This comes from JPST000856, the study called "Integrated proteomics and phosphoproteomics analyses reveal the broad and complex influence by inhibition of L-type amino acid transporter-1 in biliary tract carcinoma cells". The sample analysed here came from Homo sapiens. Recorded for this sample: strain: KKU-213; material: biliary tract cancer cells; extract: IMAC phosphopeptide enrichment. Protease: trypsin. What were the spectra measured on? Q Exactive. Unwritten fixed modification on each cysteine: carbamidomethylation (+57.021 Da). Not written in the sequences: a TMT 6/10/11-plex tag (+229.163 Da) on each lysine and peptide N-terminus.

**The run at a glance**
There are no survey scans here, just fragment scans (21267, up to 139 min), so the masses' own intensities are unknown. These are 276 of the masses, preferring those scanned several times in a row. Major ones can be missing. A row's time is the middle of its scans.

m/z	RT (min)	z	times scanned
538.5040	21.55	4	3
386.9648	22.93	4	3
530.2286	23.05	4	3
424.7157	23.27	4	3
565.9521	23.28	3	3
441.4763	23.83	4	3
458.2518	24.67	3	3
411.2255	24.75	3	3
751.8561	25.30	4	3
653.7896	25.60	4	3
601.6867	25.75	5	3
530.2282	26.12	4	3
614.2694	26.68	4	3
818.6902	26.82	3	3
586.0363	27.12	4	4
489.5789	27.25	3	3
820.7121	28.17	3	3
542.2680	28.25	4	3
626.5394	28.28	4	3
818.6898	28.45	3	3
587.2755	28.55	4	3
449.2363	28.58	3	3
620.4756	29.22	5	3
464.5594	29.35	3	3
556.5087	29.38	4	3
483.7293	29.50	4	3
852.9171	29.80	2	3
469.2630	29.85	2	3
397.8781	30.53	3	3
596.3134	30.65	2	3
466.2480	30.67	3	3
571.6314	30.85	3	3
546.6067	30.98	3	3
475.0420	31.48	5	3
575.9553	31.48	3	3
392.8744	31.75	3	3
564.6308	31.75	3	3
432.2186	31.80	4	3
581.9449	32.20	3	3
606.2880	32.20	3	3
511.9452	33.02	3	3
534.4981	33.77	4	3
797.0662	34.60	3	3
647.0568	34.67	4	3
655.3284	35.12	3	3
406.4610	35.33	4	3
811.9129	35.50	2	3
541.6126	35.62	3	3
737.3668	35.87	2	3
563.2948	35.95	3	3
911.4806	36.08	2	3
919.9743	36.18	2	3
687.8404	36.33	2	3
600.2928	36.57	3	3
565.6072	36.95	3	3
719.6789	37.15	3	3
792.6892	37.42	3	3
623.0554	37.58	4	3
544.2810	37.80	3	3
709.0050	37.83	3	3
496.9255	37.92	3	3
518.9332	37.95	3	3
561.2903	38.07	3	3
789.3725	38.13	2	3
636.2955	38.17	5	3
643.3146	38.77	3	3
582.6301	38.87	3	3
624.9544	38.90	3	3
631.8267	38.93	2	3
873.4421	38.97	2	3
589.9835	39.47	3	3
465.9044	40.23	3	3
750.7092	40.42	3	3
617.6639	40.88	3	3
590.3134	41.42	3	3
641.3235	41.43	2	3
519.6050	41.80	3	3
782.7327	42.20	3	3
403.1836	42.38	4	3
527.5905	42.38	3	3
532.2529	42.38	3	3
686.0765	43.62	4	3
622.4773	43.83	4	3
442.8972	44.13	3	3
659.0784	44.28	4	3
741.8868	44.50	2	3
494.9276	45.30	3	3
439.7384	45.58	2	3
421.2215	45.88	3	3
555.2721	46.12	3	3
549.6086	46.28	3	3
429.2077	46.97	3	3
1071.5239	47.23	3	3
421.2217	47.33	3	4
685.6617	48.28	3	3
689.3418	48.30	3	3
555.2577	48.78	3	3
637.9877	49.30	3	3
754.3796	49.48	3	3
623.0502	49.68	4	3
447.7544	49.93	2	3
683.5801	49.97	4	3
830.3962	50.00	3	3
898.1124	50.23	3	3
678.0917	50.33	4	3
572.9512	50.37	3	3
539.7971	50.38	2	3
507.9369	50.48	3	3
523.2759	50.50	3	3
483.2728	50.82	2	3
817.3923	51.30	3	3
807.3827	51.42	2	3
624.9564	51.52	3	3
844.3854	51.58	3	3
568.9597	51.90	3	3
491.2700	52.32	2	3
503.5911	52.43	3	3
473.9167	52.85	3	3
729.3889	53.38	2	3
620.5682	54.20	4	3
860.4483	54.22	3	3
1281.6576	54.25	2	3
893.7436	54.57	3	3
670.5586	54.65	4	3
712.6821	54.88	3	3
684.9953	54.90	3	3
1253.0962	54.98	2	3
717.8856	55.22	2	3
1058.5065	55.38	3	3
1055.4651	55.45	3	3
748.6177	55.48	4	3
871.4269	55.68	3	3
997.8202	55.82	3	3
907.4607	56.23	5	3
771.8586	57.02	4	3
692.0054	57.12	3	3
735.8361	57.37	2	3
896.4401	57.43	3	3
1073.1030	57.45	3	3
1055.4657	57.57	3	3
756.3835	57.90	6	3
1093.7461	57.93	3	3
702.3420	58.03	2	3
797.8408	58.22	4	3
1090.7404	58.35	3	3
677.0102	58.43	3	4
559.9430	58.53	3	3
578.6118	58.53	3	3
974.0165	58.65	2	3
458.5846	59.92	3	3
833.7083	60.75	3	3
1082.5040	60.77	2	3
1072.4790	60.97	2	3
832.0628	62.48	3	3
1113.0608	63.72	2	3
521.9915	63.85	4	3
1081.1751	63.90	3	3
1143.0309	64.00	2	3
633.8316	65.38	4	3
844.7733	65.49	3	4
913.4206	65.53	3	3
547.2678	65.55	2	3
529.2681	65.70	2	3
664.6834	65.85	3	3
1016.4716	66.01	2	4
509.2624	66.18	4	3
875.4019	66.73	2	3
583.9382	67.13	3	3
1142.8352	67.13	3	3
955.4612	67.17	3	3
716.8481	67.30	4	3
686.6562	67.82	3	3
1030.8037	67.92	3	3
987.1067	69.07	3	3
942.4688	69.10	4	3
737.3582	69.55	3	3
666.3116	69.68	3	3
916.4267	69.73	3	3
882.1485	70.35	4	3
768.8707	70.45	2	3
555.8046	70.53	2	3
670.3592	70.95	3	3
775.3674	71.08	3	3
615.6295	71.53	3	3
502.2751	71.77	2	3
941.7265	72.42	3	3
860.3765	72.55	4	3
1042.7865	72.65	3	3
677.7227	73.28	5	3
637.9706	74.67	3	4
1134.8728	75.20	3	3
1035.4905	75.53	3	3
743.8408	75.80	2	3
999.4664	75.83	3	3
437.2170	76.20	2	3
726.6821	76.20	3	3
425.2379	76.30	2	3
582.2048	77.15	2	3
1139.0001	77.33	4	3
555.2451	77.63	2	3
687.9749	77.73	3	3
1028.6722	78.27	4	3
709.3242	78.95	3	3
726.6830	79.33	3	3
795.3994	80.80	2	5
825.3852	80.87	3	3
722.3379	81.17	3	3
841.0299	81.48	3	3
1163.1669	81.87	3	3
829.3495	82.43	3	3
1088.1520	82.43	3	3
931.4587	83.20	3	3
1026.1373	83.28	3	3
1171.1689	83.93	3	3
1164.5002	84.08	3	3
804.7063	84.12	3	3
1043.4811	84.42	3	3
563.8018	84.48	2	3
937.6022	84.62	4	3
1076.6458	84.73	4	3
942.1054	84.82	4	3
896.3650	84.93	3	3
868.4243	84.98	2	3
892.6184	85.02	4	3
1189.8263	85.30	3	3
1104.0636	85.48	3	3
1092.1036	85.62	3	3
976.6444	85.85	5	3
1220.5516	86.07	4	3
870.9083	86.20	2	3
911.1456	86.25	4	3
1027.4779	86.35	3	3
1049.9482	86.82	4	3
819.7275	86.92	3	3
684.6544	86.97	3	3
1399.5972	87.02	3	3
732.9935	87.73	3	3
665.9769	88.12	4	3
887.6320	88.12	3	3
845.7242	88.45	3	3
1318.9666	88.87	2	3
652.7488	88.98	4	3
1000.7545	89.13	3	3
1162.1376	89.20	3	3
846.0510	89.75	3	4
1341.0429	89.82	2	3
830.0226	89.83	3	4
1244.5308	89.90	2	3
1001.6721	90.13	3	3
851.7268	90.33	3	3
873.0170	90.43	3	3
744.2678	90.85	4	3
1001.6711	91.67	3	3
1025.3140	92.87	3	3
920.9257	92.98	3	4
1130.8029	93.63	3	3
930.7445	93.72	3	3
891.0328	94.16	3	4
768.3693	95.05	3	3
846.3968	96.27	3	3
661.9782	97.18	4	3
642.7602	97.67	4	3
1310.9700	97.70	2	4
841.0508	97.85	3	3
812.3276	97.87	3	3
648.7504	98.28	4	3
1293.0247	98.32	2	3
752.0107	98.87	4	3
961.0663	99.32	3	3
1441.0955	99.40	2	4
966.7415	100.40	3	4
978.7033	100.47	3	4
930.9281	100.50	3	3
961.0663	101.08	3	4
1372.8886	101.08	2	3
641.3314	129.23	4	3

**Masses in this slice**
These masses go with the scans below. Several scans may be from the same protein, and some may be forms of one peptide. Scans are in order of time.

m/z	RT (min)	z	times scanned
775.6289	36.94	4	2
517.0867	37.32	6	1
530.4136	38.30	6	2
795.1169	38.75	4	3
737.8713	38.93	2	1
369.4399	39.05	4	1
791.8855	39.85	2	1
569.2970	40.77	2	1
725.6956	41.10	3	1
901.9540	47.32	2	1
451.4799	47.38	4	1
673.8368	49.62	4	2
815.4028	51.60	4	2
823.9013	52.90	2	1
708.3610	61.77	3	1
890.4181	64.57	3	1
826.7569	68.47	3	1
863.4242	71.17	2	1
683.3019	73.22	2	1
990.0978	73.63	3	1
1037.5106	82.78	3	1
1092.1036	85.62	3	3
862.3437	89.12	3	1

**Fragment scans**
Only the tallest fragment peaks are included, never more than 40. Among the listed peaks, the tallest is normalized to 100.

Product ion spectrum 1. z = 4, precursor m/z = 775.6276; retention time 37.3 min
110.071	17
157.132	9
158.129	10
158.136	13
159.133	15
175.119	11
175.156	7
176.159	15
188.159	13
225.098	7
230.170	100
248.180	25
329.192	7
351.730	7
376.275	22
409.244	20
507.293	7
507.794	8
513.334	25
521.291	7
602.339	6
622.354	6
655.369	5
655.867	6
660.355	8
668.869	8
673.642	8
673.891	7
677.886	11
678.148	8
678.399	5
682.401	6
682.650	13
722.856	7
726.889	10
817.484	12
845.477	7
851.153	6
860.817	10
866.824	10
Leading candidate: KDDSHSAEDS(+79.97)EDEKEDHK at M+2
How sure: 50%
Next best: KDDSHS(+79.97)AEDSEDEKEDHK at M+2 (prob. 30%)
Too few site-determining ions to place the modification firmly.
From: Nuclear ubiquitous casein and cyclin-dependent kinase substrate 1 (NUCKS1, Q9H1E3), if the peptide is right
Identified fragments for the first candidate: tag ion (230.170) | y2 (513.334) | y1 (376.275) | b3++ (409.244) | imm(H) (110.071) | b3 (817.484) | b5++ (521.291) | b2++ (351.730) | y6++ (622.354)

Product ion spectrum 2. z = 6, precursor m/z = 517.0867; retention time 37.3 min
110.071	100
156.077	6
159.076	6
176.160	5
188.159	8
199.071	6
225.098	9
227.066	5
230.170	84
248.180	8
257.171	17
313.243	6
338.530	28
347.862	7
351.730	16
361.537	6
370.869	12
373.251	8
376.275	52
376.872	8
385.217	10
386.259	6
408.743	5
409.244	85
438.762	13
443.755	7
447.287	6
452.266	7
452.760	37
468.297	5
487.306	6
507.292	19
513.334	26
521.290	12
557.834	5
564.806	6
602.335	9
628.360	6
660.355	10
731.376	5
Leading candidate: KDDSHSAEDS(+79.97)EDEKEDHK
How sure: 90%
Next best: KDDSHS(+79.97)AEDSEDEKEDHK (prob. 10%)
Too few site-determining ions to place the modification firmly.
From: Nuclear ubiquitous casein and cyclin-dependent kinase substrate 1 (NUCKS1, Q9H1E3)
Identified fragments for the first candidate: imm(H) (110.071) | b3++ (409.244) | tag ion (230.170) | y1 (376.275) | b4++ (452.760) | y2 (513.334) | y2++ (257.171) | b2++ (351.730) | b5++ (521.290) | SH internal (225.098) | DEK internal (602.335) | b6+++ (376.872) | b4-H2O++ (443.755) | b5+++ (347.862) | y3 (628.360) | SA internal (159.076) | EK internal (487.306) | b6++ (564.806) | y5++ (557.834) | EDEK internal (731.376)

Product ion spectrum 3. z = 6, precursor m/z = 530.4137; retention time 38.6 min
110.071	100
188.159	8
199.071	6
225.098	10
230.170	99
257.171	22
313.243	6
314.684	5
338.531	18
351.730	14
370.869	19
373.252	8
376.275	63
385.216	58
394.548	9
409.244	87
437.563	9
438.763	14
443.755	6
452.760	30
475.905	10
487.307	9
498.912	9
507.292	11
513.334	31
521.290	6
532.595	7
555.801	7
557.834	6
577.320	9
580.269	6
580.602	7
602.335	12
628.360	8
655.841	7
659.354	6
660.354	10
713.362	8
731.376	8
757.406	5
Relative to scan 2, this peptide measures about 79.96 Da heavier. The peaks in common include scan 2's b3++, b4++, b5++, y1, y2, y2++, y3 and y5++.
Leading candidate: KDDSHS(+79.97)AEDS(+79.97)EDEKEDHK
How sure: 90%
Next best: KDDS(+79.97)HSAEDS(+79.97)EDEKEDHK (prob. 5%)
Too few site-determining ions to place the modification firmly.
From: Nuclear ubiquitous casein and cyclin-dependent kinase substrate 1 (NUCKS1, Q9H1E3)
Identified fragments for the first candidate: imm(H) (110.071) | tag ion (230.170) | b3++ (409.244) | y1 (376.275) | y2 (513.334) | b4++ (452.760) | y2++ (257.171) | b2++ (351.730) | DEK internal (602.335) | SH internal (225.098) | EK internal (487.307) | EDEK internal (731.376) | y3 (628.360) | b8-H3PO4++ (655.841) | b6-H3PO4++ (555.801) | b5++ (521.290) | b4-H2O++ (443.755) | y5++ (557.834) | y4 (757.406) | y3++ (314.684)

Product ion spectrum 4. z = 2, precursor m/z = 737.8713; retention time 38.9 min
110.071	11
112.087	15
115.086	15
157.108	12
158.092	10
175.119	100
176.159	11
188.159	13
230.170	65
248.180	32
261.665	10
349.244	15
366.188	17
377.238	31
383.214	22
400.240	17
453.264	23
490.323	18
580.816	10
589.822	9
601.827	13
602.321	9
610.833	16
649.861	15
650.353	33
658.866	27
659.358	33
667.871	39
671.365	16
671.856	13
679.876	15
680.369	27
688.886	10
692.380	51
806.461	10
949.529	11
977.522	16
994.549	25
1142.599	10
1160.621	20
Leading candidate: FISDRES(+79.97)RR
How sure: 99%
From: Sodium-coupled neutral amino acid symporter 1 (SLC38A1, Q9H2H9)
Identified fragments: y1 (175.119) | tag ion (230.170) | b4 (692.380) | b1 (377.238) | b2 (490.323) | y3-H3PO4 (400.240) | b6 (977.522) | a1 (349.244) | imm(R-NH3) (112.087) | b8-H3PO4++ (601.827) | y1-H2O (157.108) | a6 (949.529) | prec-H3PO4++ (688.886) | y1-NH3 (158.092)

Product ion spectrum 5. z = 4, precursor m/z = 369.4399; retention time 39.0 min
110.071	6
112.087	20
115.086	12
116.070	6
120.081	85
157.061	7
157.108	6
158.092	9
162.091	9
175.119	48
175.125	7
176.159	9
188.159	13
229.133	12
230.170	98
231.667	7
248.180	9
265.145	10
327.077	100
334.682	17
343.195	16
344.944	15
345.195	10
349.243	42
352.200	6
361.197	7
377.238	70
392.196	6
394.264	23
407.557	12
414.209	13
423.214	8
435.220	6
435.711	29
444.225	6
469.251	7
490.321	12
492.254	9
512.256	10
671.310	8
Same neutral mass as scan 4, at another charge and at about the same time. Recurring here: that scan's b1, b2 and y1.
Leading candidate: FISDRES(+79.97)RR
How sure: 85%
Next best: FIS(+79.97)DRESRR (prob. 10%)
Too few site-determining ions to place the modification firmly.
From: Sodium-coupled neutral amino acid symporter 1 (SLC38A1, Q9H2H9)
Identified fragments for the first candidate: tag ion (230.170) | imm(F) (120.081) | b1 (377.238) | y1 (175.119) | a1 (349.243) | imm(R-NH3) (112.087) | y5-H3PO4++ (343.195) | prec-H3PO4++++ (344.944) | b2 (490.321) | y4-H3PO4++ (265.145) | prec-H3PO4++++ M+1 (345.195) | prec+++ (492.254) | y1-NH3 (158.092) | y1-H2O (157.108) | y7-H3PO4++ (444.225)

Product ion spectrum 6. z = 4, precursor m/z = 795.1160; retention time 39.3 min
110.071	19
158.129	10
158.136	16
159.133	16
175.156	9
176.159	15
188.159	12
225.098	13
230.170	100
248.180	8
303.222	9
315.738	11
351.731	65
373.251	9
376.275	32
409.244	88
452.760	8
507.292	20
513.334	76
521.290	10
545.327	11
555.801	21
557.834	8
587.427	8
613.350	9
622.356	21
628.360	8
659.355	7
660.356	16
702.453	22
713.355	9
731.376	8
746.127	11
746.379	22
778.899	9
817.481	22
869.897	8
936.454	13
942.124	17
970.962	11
The same neutral mass as scan 3, at another charge. The peaks in common include scan 3's b2++, b3++, b4++, b5++, y1, y2, y3 and y5++.
Leading candidate: KDDSHS(+79.97)AEDS(+79.97)EDEKEDHK
How sure: 98%
From: Nuclear ubiquitous casein and cyclin-dependent kinase substrate 1 (NUCKS1, Q9H1E3)
Identified fragments: tag ion (230.170) | b3++ (409.244) | y2 (513.334) | b2++ (351.731) | y1 (376.275) | b3 (817.481) | b2 (702.453) | b6-H3PO4++ (555.801) | y6++ (622.356) | imm(H) (110.071) | SH internal (225.098) | y12-H3PO4++ (936.454) | b5++ (521.290) | y9-H3PO4++ (778.899) | y6-H2O++ (613.350) | b9-H3PO4++ (713.355) | b4++ (452.760) | y3 (628.360) | b1 (587.427) | y5++ (557.834) | EDEK internal (731.376)

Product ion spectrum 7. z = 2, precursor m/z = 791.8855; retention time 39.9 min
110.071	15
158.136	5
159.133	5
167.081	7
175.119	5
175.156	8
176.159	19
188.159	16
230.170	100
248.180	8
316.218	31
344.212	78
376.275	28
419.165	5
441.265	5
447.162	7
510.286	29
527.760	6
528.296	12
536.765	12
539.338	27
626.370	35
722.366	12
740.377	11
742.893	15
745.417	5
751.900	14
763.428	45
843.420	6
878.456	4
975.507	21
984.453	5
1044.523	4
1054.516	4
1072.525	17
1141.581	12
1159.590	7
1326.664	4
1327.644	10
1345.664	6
Leading candidate: NPS(+79.97)PDHSYK
How sure: 99%
From: U2 small nuclear ribonucleoprotein auxiliary factor 35 kDa subunit-related protein 2 (ZRSR2, Q15696)
Identified fragments: tag ion (230.170) | b1 (344.212) | y4 (763.428) | y3 (626.370) | a1 (316.218) | b3-H3PO4 (510.286) | y1 (376.275) | y2 (539.338) | y6 (975.507) | prec-H3PO4++ (742.893) | imm(H) (110.071) | b5-H3PO4 (722.366) | y8-H3PO4 (1141.581) | y4-H2O (745.417) | b2 (441.265) | y7-H3PO4 (1044.523) | y5 (878.456)

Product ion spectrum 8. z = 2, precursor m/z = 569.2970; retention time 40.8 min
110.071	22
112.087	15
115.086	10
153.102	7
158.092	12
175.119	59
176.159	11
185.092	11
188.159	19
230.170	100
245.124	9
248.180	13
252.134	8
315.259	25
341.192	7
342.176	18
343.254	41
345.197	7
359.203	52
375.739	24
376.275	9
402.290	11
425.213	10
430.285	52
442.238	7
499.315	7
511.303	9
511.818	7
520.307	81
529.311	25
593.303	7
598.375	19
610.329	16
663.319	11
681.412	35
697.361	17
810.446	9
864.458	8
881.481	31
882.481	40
Leading candidate: LSPAT(+79.97)PSR
How sure: 99%
From: ATPase MORC2 (MORC2, Q9Y6X9)
Identified fragments: tag ion (230.170) | prec-H3PO4++ (520.307) | y1 (175.119) | b2 (430.285) | y3 (359.203) | b1 (343.254) | b5-H3PO4 (681.412) | a1 (315.259) | b4 (598.375) | y3-NH3 (342.176) | y7-H3PO4 (697.361) | y6-H3PO4 (610.329) | imm(R-NH3) (112.087) | y1-NH3 (158.092) | SP internal (185.092) | a2 (402.290) | y2-NH3 (245.124) | y3-H2O (341.192) | y4-H3PO4 (442.238)

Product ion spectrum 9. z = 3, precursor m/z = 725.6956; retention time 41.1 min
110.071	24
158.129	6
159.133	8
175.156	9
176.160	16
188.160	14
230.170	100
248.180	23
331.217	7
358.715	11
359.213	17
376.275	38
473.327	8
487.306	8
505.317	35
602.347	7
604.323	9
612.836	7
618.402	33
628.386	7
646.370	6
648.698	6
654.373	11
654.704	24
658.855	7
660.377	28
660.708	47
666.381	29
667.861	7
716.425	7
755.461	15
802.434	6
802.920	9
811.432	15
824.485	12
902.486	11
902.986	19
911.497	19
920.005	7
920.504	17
Leading candidate: ESRRS(+79.97)LTNS(+79.97)HLEK
How sure: 45%
Next best: ESRRSLT(+79.97)NS(+79.97)HLEK (prob. 25%); ESRRS(+79.97)LT(+79.97)NSHLEK (prob. 10%); ES(+79.97)RRSLTNS(+79.97)HLEK (prob. 10%)
Too few site-determining ions to place the modification firmly.
From: Sodium-coupled neutral amino acid symporter 1 (SLC38A1, Q9H2H9)
Identified fragments for the first candidate: tag ion (230.170) | y1 (376.275) | y2 (505.317) | y3 (618.402) | imm(H) (110.071) | b1 (359.213) | y4 (755.461) | y5-H3PO4 (824.485) | y2-H2O (487.306) | a1 (331.217) | b3 (602.347)

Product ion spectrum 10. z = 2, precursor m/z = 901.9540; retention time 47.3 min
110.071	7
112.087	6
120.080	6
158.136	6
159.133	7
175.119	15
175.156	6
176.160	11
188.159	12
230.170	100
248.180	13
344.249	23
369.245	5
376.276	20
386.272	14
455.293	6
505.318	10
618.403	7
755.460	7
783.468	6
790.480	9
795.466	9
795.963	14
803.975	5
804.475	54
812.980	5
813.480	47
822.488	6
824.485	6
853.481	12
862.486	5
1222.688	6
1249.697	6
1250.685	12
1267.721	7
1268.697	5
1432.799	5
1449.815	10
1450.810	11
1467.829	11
Leading candidate: RS(+79.97)LTNS(+79.97)HLEK
How sure: 65%
Next best: RSLT(+79.97)NS(+79.97)HLEK (prob. 30%)
Too few site-determining ions to place the modification firmly.
From: Sodium-coupled neutral amino acid symporter 1 (SLC38A1, Q9H2H9)
Identified fragments for the first candidate: tag ion (230.170) | y1 (376.276) | b1 (386.272) | y2 (505.318) | y3 (618.403) | imm(H) (110.071) | y4 (755.460) | b5-H3PO4 (783.468) | b2-H3PO4 (455.293) | y5-H3PO4 (824.485) | imm(R-NH3) (112.087)

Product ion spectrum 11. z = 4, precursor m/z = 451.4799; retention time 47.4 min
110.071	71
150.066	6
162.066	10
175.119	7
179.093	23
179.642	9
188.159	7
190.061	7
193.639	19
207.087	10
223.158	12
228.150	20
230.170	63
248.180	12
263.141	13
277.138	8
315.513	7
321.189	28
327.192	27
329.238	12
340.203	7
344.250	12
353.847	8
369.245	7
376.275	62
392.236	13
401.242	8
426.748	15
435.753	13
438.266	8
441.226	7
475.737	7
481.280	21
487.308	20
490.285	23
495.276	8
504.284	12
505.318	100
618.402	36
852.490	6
Leading candidate: RS(+79.97)LTNS(+79.97)HLEK
How sure: 95%
From: Sodium-coupled neutral amino acid symporter 1 (SLC38A1, Q9H2H9)
Identified fragments: y2 (505.318) | imm(H) (110.071) | tag ion (230.170) | y1 (376.275) | y3 (618.402) | b2-H3PO4++ (228.150) | y2-H2O (487.308) | b1++ (193.639) | b5-H3PO4++ (392.236) | b2++ (277.138) | b6-H3PO4++ (475.737) | b5++ (441.226)

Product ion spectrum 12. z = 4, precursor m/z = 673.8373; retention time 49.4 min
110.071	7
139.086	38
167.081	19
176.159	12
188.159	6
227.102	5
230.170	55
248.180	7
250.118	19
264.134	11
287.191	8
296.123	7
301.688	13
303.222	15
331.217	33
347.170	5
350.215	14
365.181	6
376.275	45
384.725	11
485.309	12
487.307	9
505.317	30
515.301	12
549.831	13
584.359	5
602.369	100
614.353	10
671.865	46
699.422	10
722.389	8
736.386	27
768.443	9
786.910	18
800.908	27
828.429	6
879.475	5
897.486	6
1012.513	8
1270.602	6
Leading candidate: TPSPKEEDEEPES(+79.97)PPEK
How sure: 99%
From: Nuclear ubiquitous casein and cyclin-dependent kinase substrate 1 (NUCKS1, Q9H1E3)
Identified fragments: y3 (602.369) | tag ion (230.170) | b8++ (671.865) | y1 (376.275) | b1 (331.217) | y2 (505.317) | b10++ (800.908) | b9++ (736.386) | a1 (303.222) | y4++ (350.215) | y3++ (301.688) | b6++ (549.831) | b3 (515.301) | b5++ (485.309) | y5-H3PO4++ (384.725) | b7++ (614.353) | y4 (699.422) | y5-H3PO4 (768.443) | a3 (487.307) | PKEED internal (828.429) | y6-H3PO4 (897.486) | EP internal (227.102) | y3-H2O (584.359)

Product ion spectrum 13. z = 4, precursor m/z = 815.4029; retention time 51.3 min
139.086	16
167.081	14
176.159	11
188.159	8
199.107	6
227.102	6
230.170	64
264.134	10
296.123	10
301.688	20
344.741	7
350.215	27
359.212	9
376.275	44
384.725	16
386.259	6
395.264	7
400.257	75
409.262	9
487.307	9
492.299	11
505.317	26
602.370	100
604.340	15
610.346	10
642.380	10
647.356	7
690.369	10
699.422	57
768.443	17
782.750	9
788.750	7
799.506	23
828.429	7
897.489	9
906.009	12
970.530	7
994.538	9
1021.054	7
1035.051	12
Relative to scan 12, this peptide measures about 566.26 Da heavier. The peaks in common include scan 12's y1, y2, y3, y3++, y4 and y4++. Moved by the same mass, divided by the ion's charge: scan 12's b5++ to 768.443 (b7++ here), b7++ to 897.489 (b9++ here).
Leading candidate: EKTPS(+79.97)PKEEDEEPES(+79.97)PPEK
How sure: 85%
Next best: EKT(+79.97)PSPKEEDEEPES(+79.97)PPEK (prob. 15%)
Too few site-determining ions to place the modification firmly.
From: Nuclear ubiquitous casein and cyclin-dependent kinase substrate 1 (NUCKS1, Q9H1E3)
Identified fragments for the first candidate: y3 (602.370) | b3-H2O++ (400.257) | tag ion (230.170) | y4 (699.422) | y1 (376.275) | y4++ (350.215) | y2 (505.317) | b3-H2O (799.506) | y3++ (301.688) | b7++ (768.443) | y5-H3PO4++ (384.725) | b12-H3PO4++ (1035.051) | b10-H3PO4++ (906.009) | b5-H3PO4++ (492.299) | y7-H3PO4 (994.538) | b1 (359.212) | b9++ (897.489) | b3++ (409.262) | y2-H2O (487.307) | PKEED internal (828.429) | b11-H3PO4++ (970.530) | TP internal (199.107) | EP internal (227.102)

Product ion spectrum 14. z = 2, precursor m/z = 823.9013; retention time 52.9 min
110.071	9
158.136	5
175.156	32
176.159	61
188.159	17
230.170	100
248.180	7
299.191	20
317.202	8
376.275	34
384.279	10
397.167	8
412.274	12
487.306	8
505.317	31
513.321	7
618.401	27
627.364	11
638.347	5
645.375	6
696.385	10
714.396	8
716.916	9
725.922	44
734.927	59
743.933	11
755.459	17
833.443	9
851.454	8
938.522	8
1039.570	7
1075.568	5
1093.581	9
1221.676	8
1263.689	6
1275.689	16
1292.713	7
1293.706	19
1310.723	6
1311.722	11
Relative to scan 11, the neutral mass is about 156.10 Da lighter. Recurring here: that scan's y1, y2 and y3.
Leading candidate: S(+79.97)LTNS(+79.97)HLEK
How sure: 98%
From: Sodium-coupled neutral amino acid symporter 1 (SLC38A1, Q9H2H9)
Identified fragments: tag ion (230.170) | y1 (376.275) | y2 (505.317) | y3 (618.401) | y4 (755.459) | b2-H3PO4 (412.274) | b4-H3PO4 (627.364) | imm(H) (110.071) | y2-H2O (487.306) | y6-H3PO4 (938.522) | b1 (397.167) | b3-H3PO4 (513.321) | y7-H3PO4 (1039.570)

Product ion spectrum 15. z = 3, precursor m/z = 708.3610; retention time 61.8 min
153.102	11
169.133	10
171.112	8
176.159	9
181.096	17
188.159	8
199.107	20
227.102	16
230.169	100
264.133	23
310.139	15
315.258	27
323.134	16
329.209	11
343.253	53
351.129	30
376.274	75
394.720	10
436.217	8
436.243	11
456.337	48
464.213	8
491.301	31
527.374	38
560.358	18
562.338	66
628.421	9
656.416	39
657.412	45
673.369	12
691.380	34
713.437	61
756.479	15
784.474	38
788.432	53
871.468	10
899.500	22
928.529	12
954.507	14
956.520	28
Leading candidate: IIAEGAN(+0.98)GPT(+79.97)TPEADK
How sure: 90%
From: Glutamate dehydrogenase 2, mitochondrial (GLUD2, P49448) (or a close relative)
Identified fragments: tag ion (230.169) | y1 (376.274) | y3 (562.338) | b5 (713.437) | y5 (788.432) | b1 (343.253) | b2 (456.337) | b4 (656.416) | b3 (527.374) | b6 (784.474) | y4 (691.380) | y2 (491.301) | b8 (956.520) | a1 (315.258) | b7 (899.500) | TP internal (199.107) | TP-H2O internal (181.096) | PE internal (227.102) | a6 (756.479) | a8 (928.529) | y4-H2O (673.369) | y6-H2O++ (436.243) | y6-H2O (871.468) | y5++ (394.720) | a4 (628.421) | TP-CO internal (171.112)

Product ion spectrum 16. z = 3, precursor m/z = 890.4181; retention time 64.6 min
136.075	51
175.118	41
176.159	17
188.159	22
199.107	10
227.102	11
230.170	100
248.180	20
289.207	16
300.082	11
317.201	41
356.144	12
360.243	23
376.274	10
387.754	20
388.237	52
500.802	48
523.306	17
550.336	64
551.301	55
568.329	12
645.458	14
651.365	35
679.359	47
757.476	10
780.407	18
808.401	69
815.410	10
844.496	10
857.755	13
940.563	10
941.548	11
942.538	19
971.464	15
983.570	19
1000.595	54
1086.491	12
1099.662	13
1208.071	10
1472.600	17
Leading candidate: SAYQEYDS(+79.97)DSDVPEELKR
How sure: 90%
Next best: SAYQEYDSDS(+79.97)DVPEELKR (prob. 10%)
Too few site-determining ions to place the modification firmly.
From: Syndetin (VPS50, Q96JG6)
Identified fragments for the first candidate: tag ion (230.170) | b5 (808.401) | y7++ (550.336) | b3 (551.301) | y6 (1000.595) | b2 (388.237) | imm(Y) (136.075) | y6++ (500.802) | b4 (679.359) | y1 (175.118) | b1 (317.201) | y9++ (651.365) | a2 (360.243) | y4++ (387.754) | y6-NH3 (983.570) | a5 (780.407) | a3 (523.306) | b11-H3PO4 (1472.600) | a1 (289.207) | b6 (971.464) | y3 (645.458) | y7 (1099.662) | prec-H3PO4+++ (857.755) | b7 (1086.491) | PEE internal (356.144) | PE internal (227.102) | y4-NH3 (757.476) | PE-CO internal (199.107)

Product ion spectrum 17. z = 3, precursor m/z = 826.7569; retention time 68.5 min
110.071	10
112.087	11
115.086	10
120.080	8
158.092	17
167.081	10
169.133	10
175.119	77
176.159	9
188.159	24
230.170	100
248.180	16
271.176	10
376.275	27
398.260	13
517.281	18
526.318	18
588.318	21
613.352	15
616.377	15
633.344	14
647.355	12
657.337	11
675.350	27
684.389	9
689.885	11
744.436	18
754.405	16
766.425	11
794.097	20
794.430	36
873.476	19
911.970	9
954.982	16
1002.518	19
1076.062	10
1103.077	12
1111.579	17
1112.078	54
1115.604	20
Leading candidate: PAQSAS(+79.97)RENLLEEQGSIALR
How sure: 98%
From: Spectrin alpha chain, non-erythrocytic 1 (SPTAN1, Q13813)
Identified fragments: tag ion (230.170) | y1 (175.119) | prec-H3PO4+++ M+1 (794.430) | y10 (1115.604) | prec-H3PO4+++ (794.097) | y9 (1002.518) | y8 (873.476) | y7 (744.436) | b3 (526.318) | y1-NH3 (158.092) | b12-H3PO4++ (754.405) | b16-H3PO4++ (954.982) | b4 (613.352) | y6 (616.377) | b10-H3PO4++ (633.344) | b2 (398.260) | imm(R-NH3) (112.087) | b11-H3PO4++ (689.885) | y2-NH3 (271.176) | b5 (684.389)

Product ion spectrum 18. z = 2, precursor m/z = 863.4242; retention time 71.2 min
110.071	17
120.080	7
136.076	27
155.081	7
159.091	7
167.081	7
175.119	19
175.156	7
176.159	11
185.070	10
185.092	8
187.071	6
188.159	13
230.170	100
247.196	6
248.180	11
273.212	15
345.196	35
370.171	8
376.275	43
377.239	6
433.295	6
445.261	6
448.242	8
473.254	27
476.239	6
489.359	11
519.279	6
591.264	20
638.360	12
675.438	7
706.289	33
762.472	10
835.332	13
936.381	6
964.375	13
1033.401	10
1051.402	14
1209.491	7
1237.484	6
Leading candidate: DMDDEESWIK
How sure: 99%
From: Spectrin alpha chain, non-erythrocytic 1 (SPTAN1, Q13813)
Identified fragments: tag ion (230.170) | y1 (376.275) | b1 (345.196) | b4 (706.289) | b3 (591.264) | b7 (1051.402) | b5 (835.332) | b6 (964.375) | y2 (489.359) | y4 (762.472) | b7-H2O (1033.401) | a2 (448.242) | y3 (675.438) | imm(W) (159.091) | a8 (1209.491) | b2 (476.239) | a6 (936.381) | b8 (1237.484)

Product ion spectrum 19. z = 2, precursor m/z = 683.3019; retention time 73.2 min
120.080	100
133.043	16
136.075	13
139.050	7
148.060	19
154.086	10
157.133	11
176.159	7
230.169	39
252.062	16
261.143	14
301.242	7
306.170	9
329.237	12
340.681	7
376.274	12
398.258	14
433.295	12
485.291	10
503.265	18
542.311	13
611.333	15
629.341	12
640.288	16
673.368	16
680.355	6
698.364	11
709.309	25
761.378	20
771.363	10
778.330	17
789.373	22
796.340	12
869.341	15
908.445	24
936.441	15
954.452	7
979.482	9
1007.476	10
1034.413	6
Leading candidate: VS(+79.97)SGSCFALE
How sure: 95%
Next best: VSS(+79.97)GSCFALE (prob. 5%)
Too few site-determining ions to place the modification firmly.
From: Mitochondrial carrier homolog 1 (MTCH1, Q9NZJ7)
Identified fragments for the first candidate: imm(F) (120.080) | tag ion (230.169) | b5-H2O (709.309) | b6-H3PO4 (789.373) | y1 (148.060) | b4 (640.288) | imm(C(cam)) (133.043) | b6-H2O (869.341) | b7-H3PO4 (936.441) | b2-H3PO4 (398.258) | y2 (261.143) | b4-H3PO4 (542.311) | b1 (329.237) | b5-H3PO4 (629.341) | b8-H3PO4 (1007.476) | b3-H3PO4 (485.291) | a1 (301.242) | b7 (1034.413)

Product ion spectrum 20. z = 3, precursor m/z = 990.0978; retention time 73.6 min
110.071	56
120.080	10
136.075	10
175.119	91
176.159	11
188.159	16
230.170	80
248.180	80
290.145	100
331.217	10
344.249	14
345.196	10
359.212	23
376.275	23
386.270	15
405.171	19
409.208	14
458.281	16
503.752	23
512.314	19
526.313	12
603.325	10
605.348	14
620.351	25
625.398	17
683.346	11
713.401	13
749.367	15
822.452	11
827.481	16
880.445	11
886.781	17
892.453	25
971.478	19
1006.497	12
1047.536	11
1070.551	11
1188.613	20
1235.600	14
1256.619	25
Leading candidate: RGS(+79.97)ISSMSSVS(+79.97)S(+79.97)VLDEKDDDR
How sure: 5%
Next best: RGS(+79.97)ISS(+79.97)MSSVSS(+79.97)VLDEKDDDR (prob. 5%); RGS(+79.97)IS(+79.97)SMSSVSS(+79.97)VLDEKDDDR (prob. 5%); RGS(+79.97)ISS(+79.97)MSSVS(+79.97)SVLDEKDDDR (prob. 5%)
Too few site-determining ions to place the modification firmly.
From: Rabenosyn-5 (RBSN, Q9H1K0), if the peptide is right
Identified fragments for the first candidate: y2 (290.145) | y1 (175.119) | tag ion (230.170) | y6++ (503.752) | y3 (405.171) | b3-H3PO4 (512.314) | b4-H3PO4 (625.398) | b1 (386.270) | y6 (1006.497)

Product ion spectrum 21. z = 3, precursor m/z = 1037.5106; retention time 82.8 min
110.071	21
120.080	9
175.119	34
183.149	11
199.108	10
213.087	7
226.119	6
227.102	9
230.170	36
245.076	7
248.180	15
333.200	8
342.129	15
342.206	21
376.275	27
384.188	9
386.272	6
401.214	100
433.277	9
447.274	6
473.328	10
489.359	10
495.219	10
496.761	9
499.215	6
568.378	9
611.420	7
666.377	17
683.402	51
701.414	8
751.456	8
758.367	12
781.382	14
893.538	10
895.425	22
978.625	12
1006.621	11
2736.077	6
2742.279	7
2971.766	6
Leading candidate: RLS(+79.97)DPLLPSPEDETGSLVHLEDPER
How sure: 90%
From: Protein phosphatase Slingshot homolog 1 (SSH1, Q8WYL5)
Identified fragments: y3 (401.214) | b4-H3PO4 (683.402) | tag ion (230.170) | y1 (175.119) | y7 (895.425) | imm(H) (110.071) | b4-H3PO4++ (342.206) | PED internal (342.129) | b4 (781.382) | y6 (758.367) | b7-H3PO4 (1006.621) | PE-CO internal (199.108) | b6-H3PO4 (893.538) | HLED internal (495.219) | b3-H3PO4 (568.378) | y3-NH3 (384.188) | PE internal (227.102) | ED internal (245.076) | DP internal (213.087) | b6-H3PO4++ (447.274) | b1 (386.272) | y4-NH3 (499.215)

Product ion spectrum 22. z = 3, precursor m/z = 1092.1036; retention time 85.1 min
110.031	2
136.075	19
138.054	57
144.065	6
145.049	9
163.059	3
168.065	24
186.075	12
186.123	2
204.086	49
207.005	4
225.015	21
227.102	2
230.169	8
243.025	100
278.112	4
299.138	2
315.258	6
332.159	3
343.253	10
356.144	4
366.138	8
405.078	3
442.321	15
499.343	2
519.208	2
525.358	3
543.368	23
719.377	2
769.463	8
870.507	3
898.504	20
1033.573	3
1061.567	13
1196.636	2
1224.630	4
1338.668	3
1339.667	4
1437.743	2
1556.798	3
Leading candidate: no reliable match

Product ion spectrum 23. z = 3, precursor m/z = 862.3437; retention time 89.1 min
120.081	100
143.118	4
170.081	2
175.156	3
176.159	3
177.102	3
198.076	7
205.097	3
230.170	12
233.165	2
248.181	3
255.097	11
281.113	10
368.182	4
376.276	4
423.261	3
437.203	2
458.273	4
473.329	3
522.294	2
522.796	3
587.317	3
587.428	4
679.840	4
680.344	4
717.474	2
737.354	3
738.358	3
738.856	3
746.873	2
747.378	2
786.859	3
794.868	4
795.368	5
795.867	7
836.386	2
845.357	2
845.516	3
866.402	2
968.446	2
Leading candidate: unknown

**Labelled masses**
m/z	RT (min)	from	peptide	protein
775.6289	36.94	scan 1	KDDSHSAEDS(+79.97)EDEKEDHK at M+2 (only a guess)	NUCKS1, if the peptide is right
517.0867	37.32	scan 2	KDDSHSAEDS(+79.97)EDEKEDHK (site uncertain)	NUCKS1
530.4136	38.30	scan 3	KDDSHS(+79.97)AEDS(+79.97)EDEKEDHK (site uncertain)	NUCKS1
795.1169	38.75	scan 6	KDDSHS(+79.97)AEDS(+79.97)EDEKEDHK	NUCKS1
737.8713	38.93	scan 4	FISDRES(+79.97)RR	SLC38A1
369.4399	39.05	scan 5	FISDRES(+79.97)RR (site uncertain)	SLC38A1
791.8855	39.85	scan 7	NPS(+79.97)PDHSYK	ZRSR2
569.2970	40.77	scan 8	LSPAT(+79.97)PSR	MORC2
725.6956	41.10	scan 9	ESRRS(+79.97)LTNS(+79.97)HLEK (site uncertain)	SLC38A1
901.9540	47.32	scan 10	RS(+79.97)LTNS(+79.97)HLEK (site uncertain)	SLC38A1
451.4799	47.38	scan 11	RS(+79.97)LTNS(+79.97)HLEK	SLC38A1
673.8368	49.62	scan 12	TPSPKEEDEEPES(+79.97)PPEK	NUCKS1
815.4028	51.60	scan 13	EKTPS(+79.97)PKEEDEEPES(+79.97)PPEK (site uncertain)	NUCKS1
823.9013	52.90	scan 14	S(+79.97)LTNS(+79.97)HLEK	SLC38A1
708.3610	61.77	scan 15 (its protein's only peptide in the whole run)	IIAEGAN(+0.98)GPT(+79.97)TPEADK	GLUD2 (or a close relative) (rests on one peptide)
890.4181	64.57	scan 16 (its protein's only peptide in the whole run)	SAYQEYDS(+79.97)DSDVPEELKR (site uncertain)	VPS50 (rests on one peptide)
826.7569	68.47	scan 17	PAQSAS(+79.97)RENLLEEQGSIALR	SPTAN1
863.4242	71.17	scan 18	DMDDEESWIK	SPTAN1
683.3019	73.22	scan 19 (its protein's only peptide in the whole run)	VS(+79.97)SGSCFALE (site uncertain)	MTCH1 (rests on one peptide)
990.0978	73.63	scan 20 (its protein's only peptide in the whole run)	RGS(+79.97)ISSMSSVS(+79.97)S(+79.97)VLDEKDDDR (only a guess)	RBSN, if the peptide is right (rests on one peptide)
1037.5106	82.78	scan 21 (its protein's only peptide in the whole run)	RLS(+79.97)DPLLPSPEDETGSLVHLEDPER	SSH1 (rests on one peptide)
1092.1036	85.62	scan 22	not assigned	-
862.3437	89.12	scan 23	not assigned	-

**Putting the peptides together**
- Scans 2, 3, 6, 12 and 13: 3 peptides of Nuclear ubiquitous casein and cyclin-dependent kinase substrate 1 (NUCKS1, Q9H1E3). These scans cover residues 70-87 and 200-218 of its 243 residues. Scan 1 may belong here too.
- Scans 4, 5, 9, 10, 11 and 14: 4 peptides of Sodium-coupled neutral amino acid symporter 1 (SLC38A1, Q9H2H9). These scans cover residues 43-60 of its 487 residues.
- Scans 17 and 18: 2 peptides of Spectrin alpha chain, non-erythrocytic 1 (SPTAN1, Q13813). These scans cover residues 1026-1045 and 1772-1781 of its 2472 residues.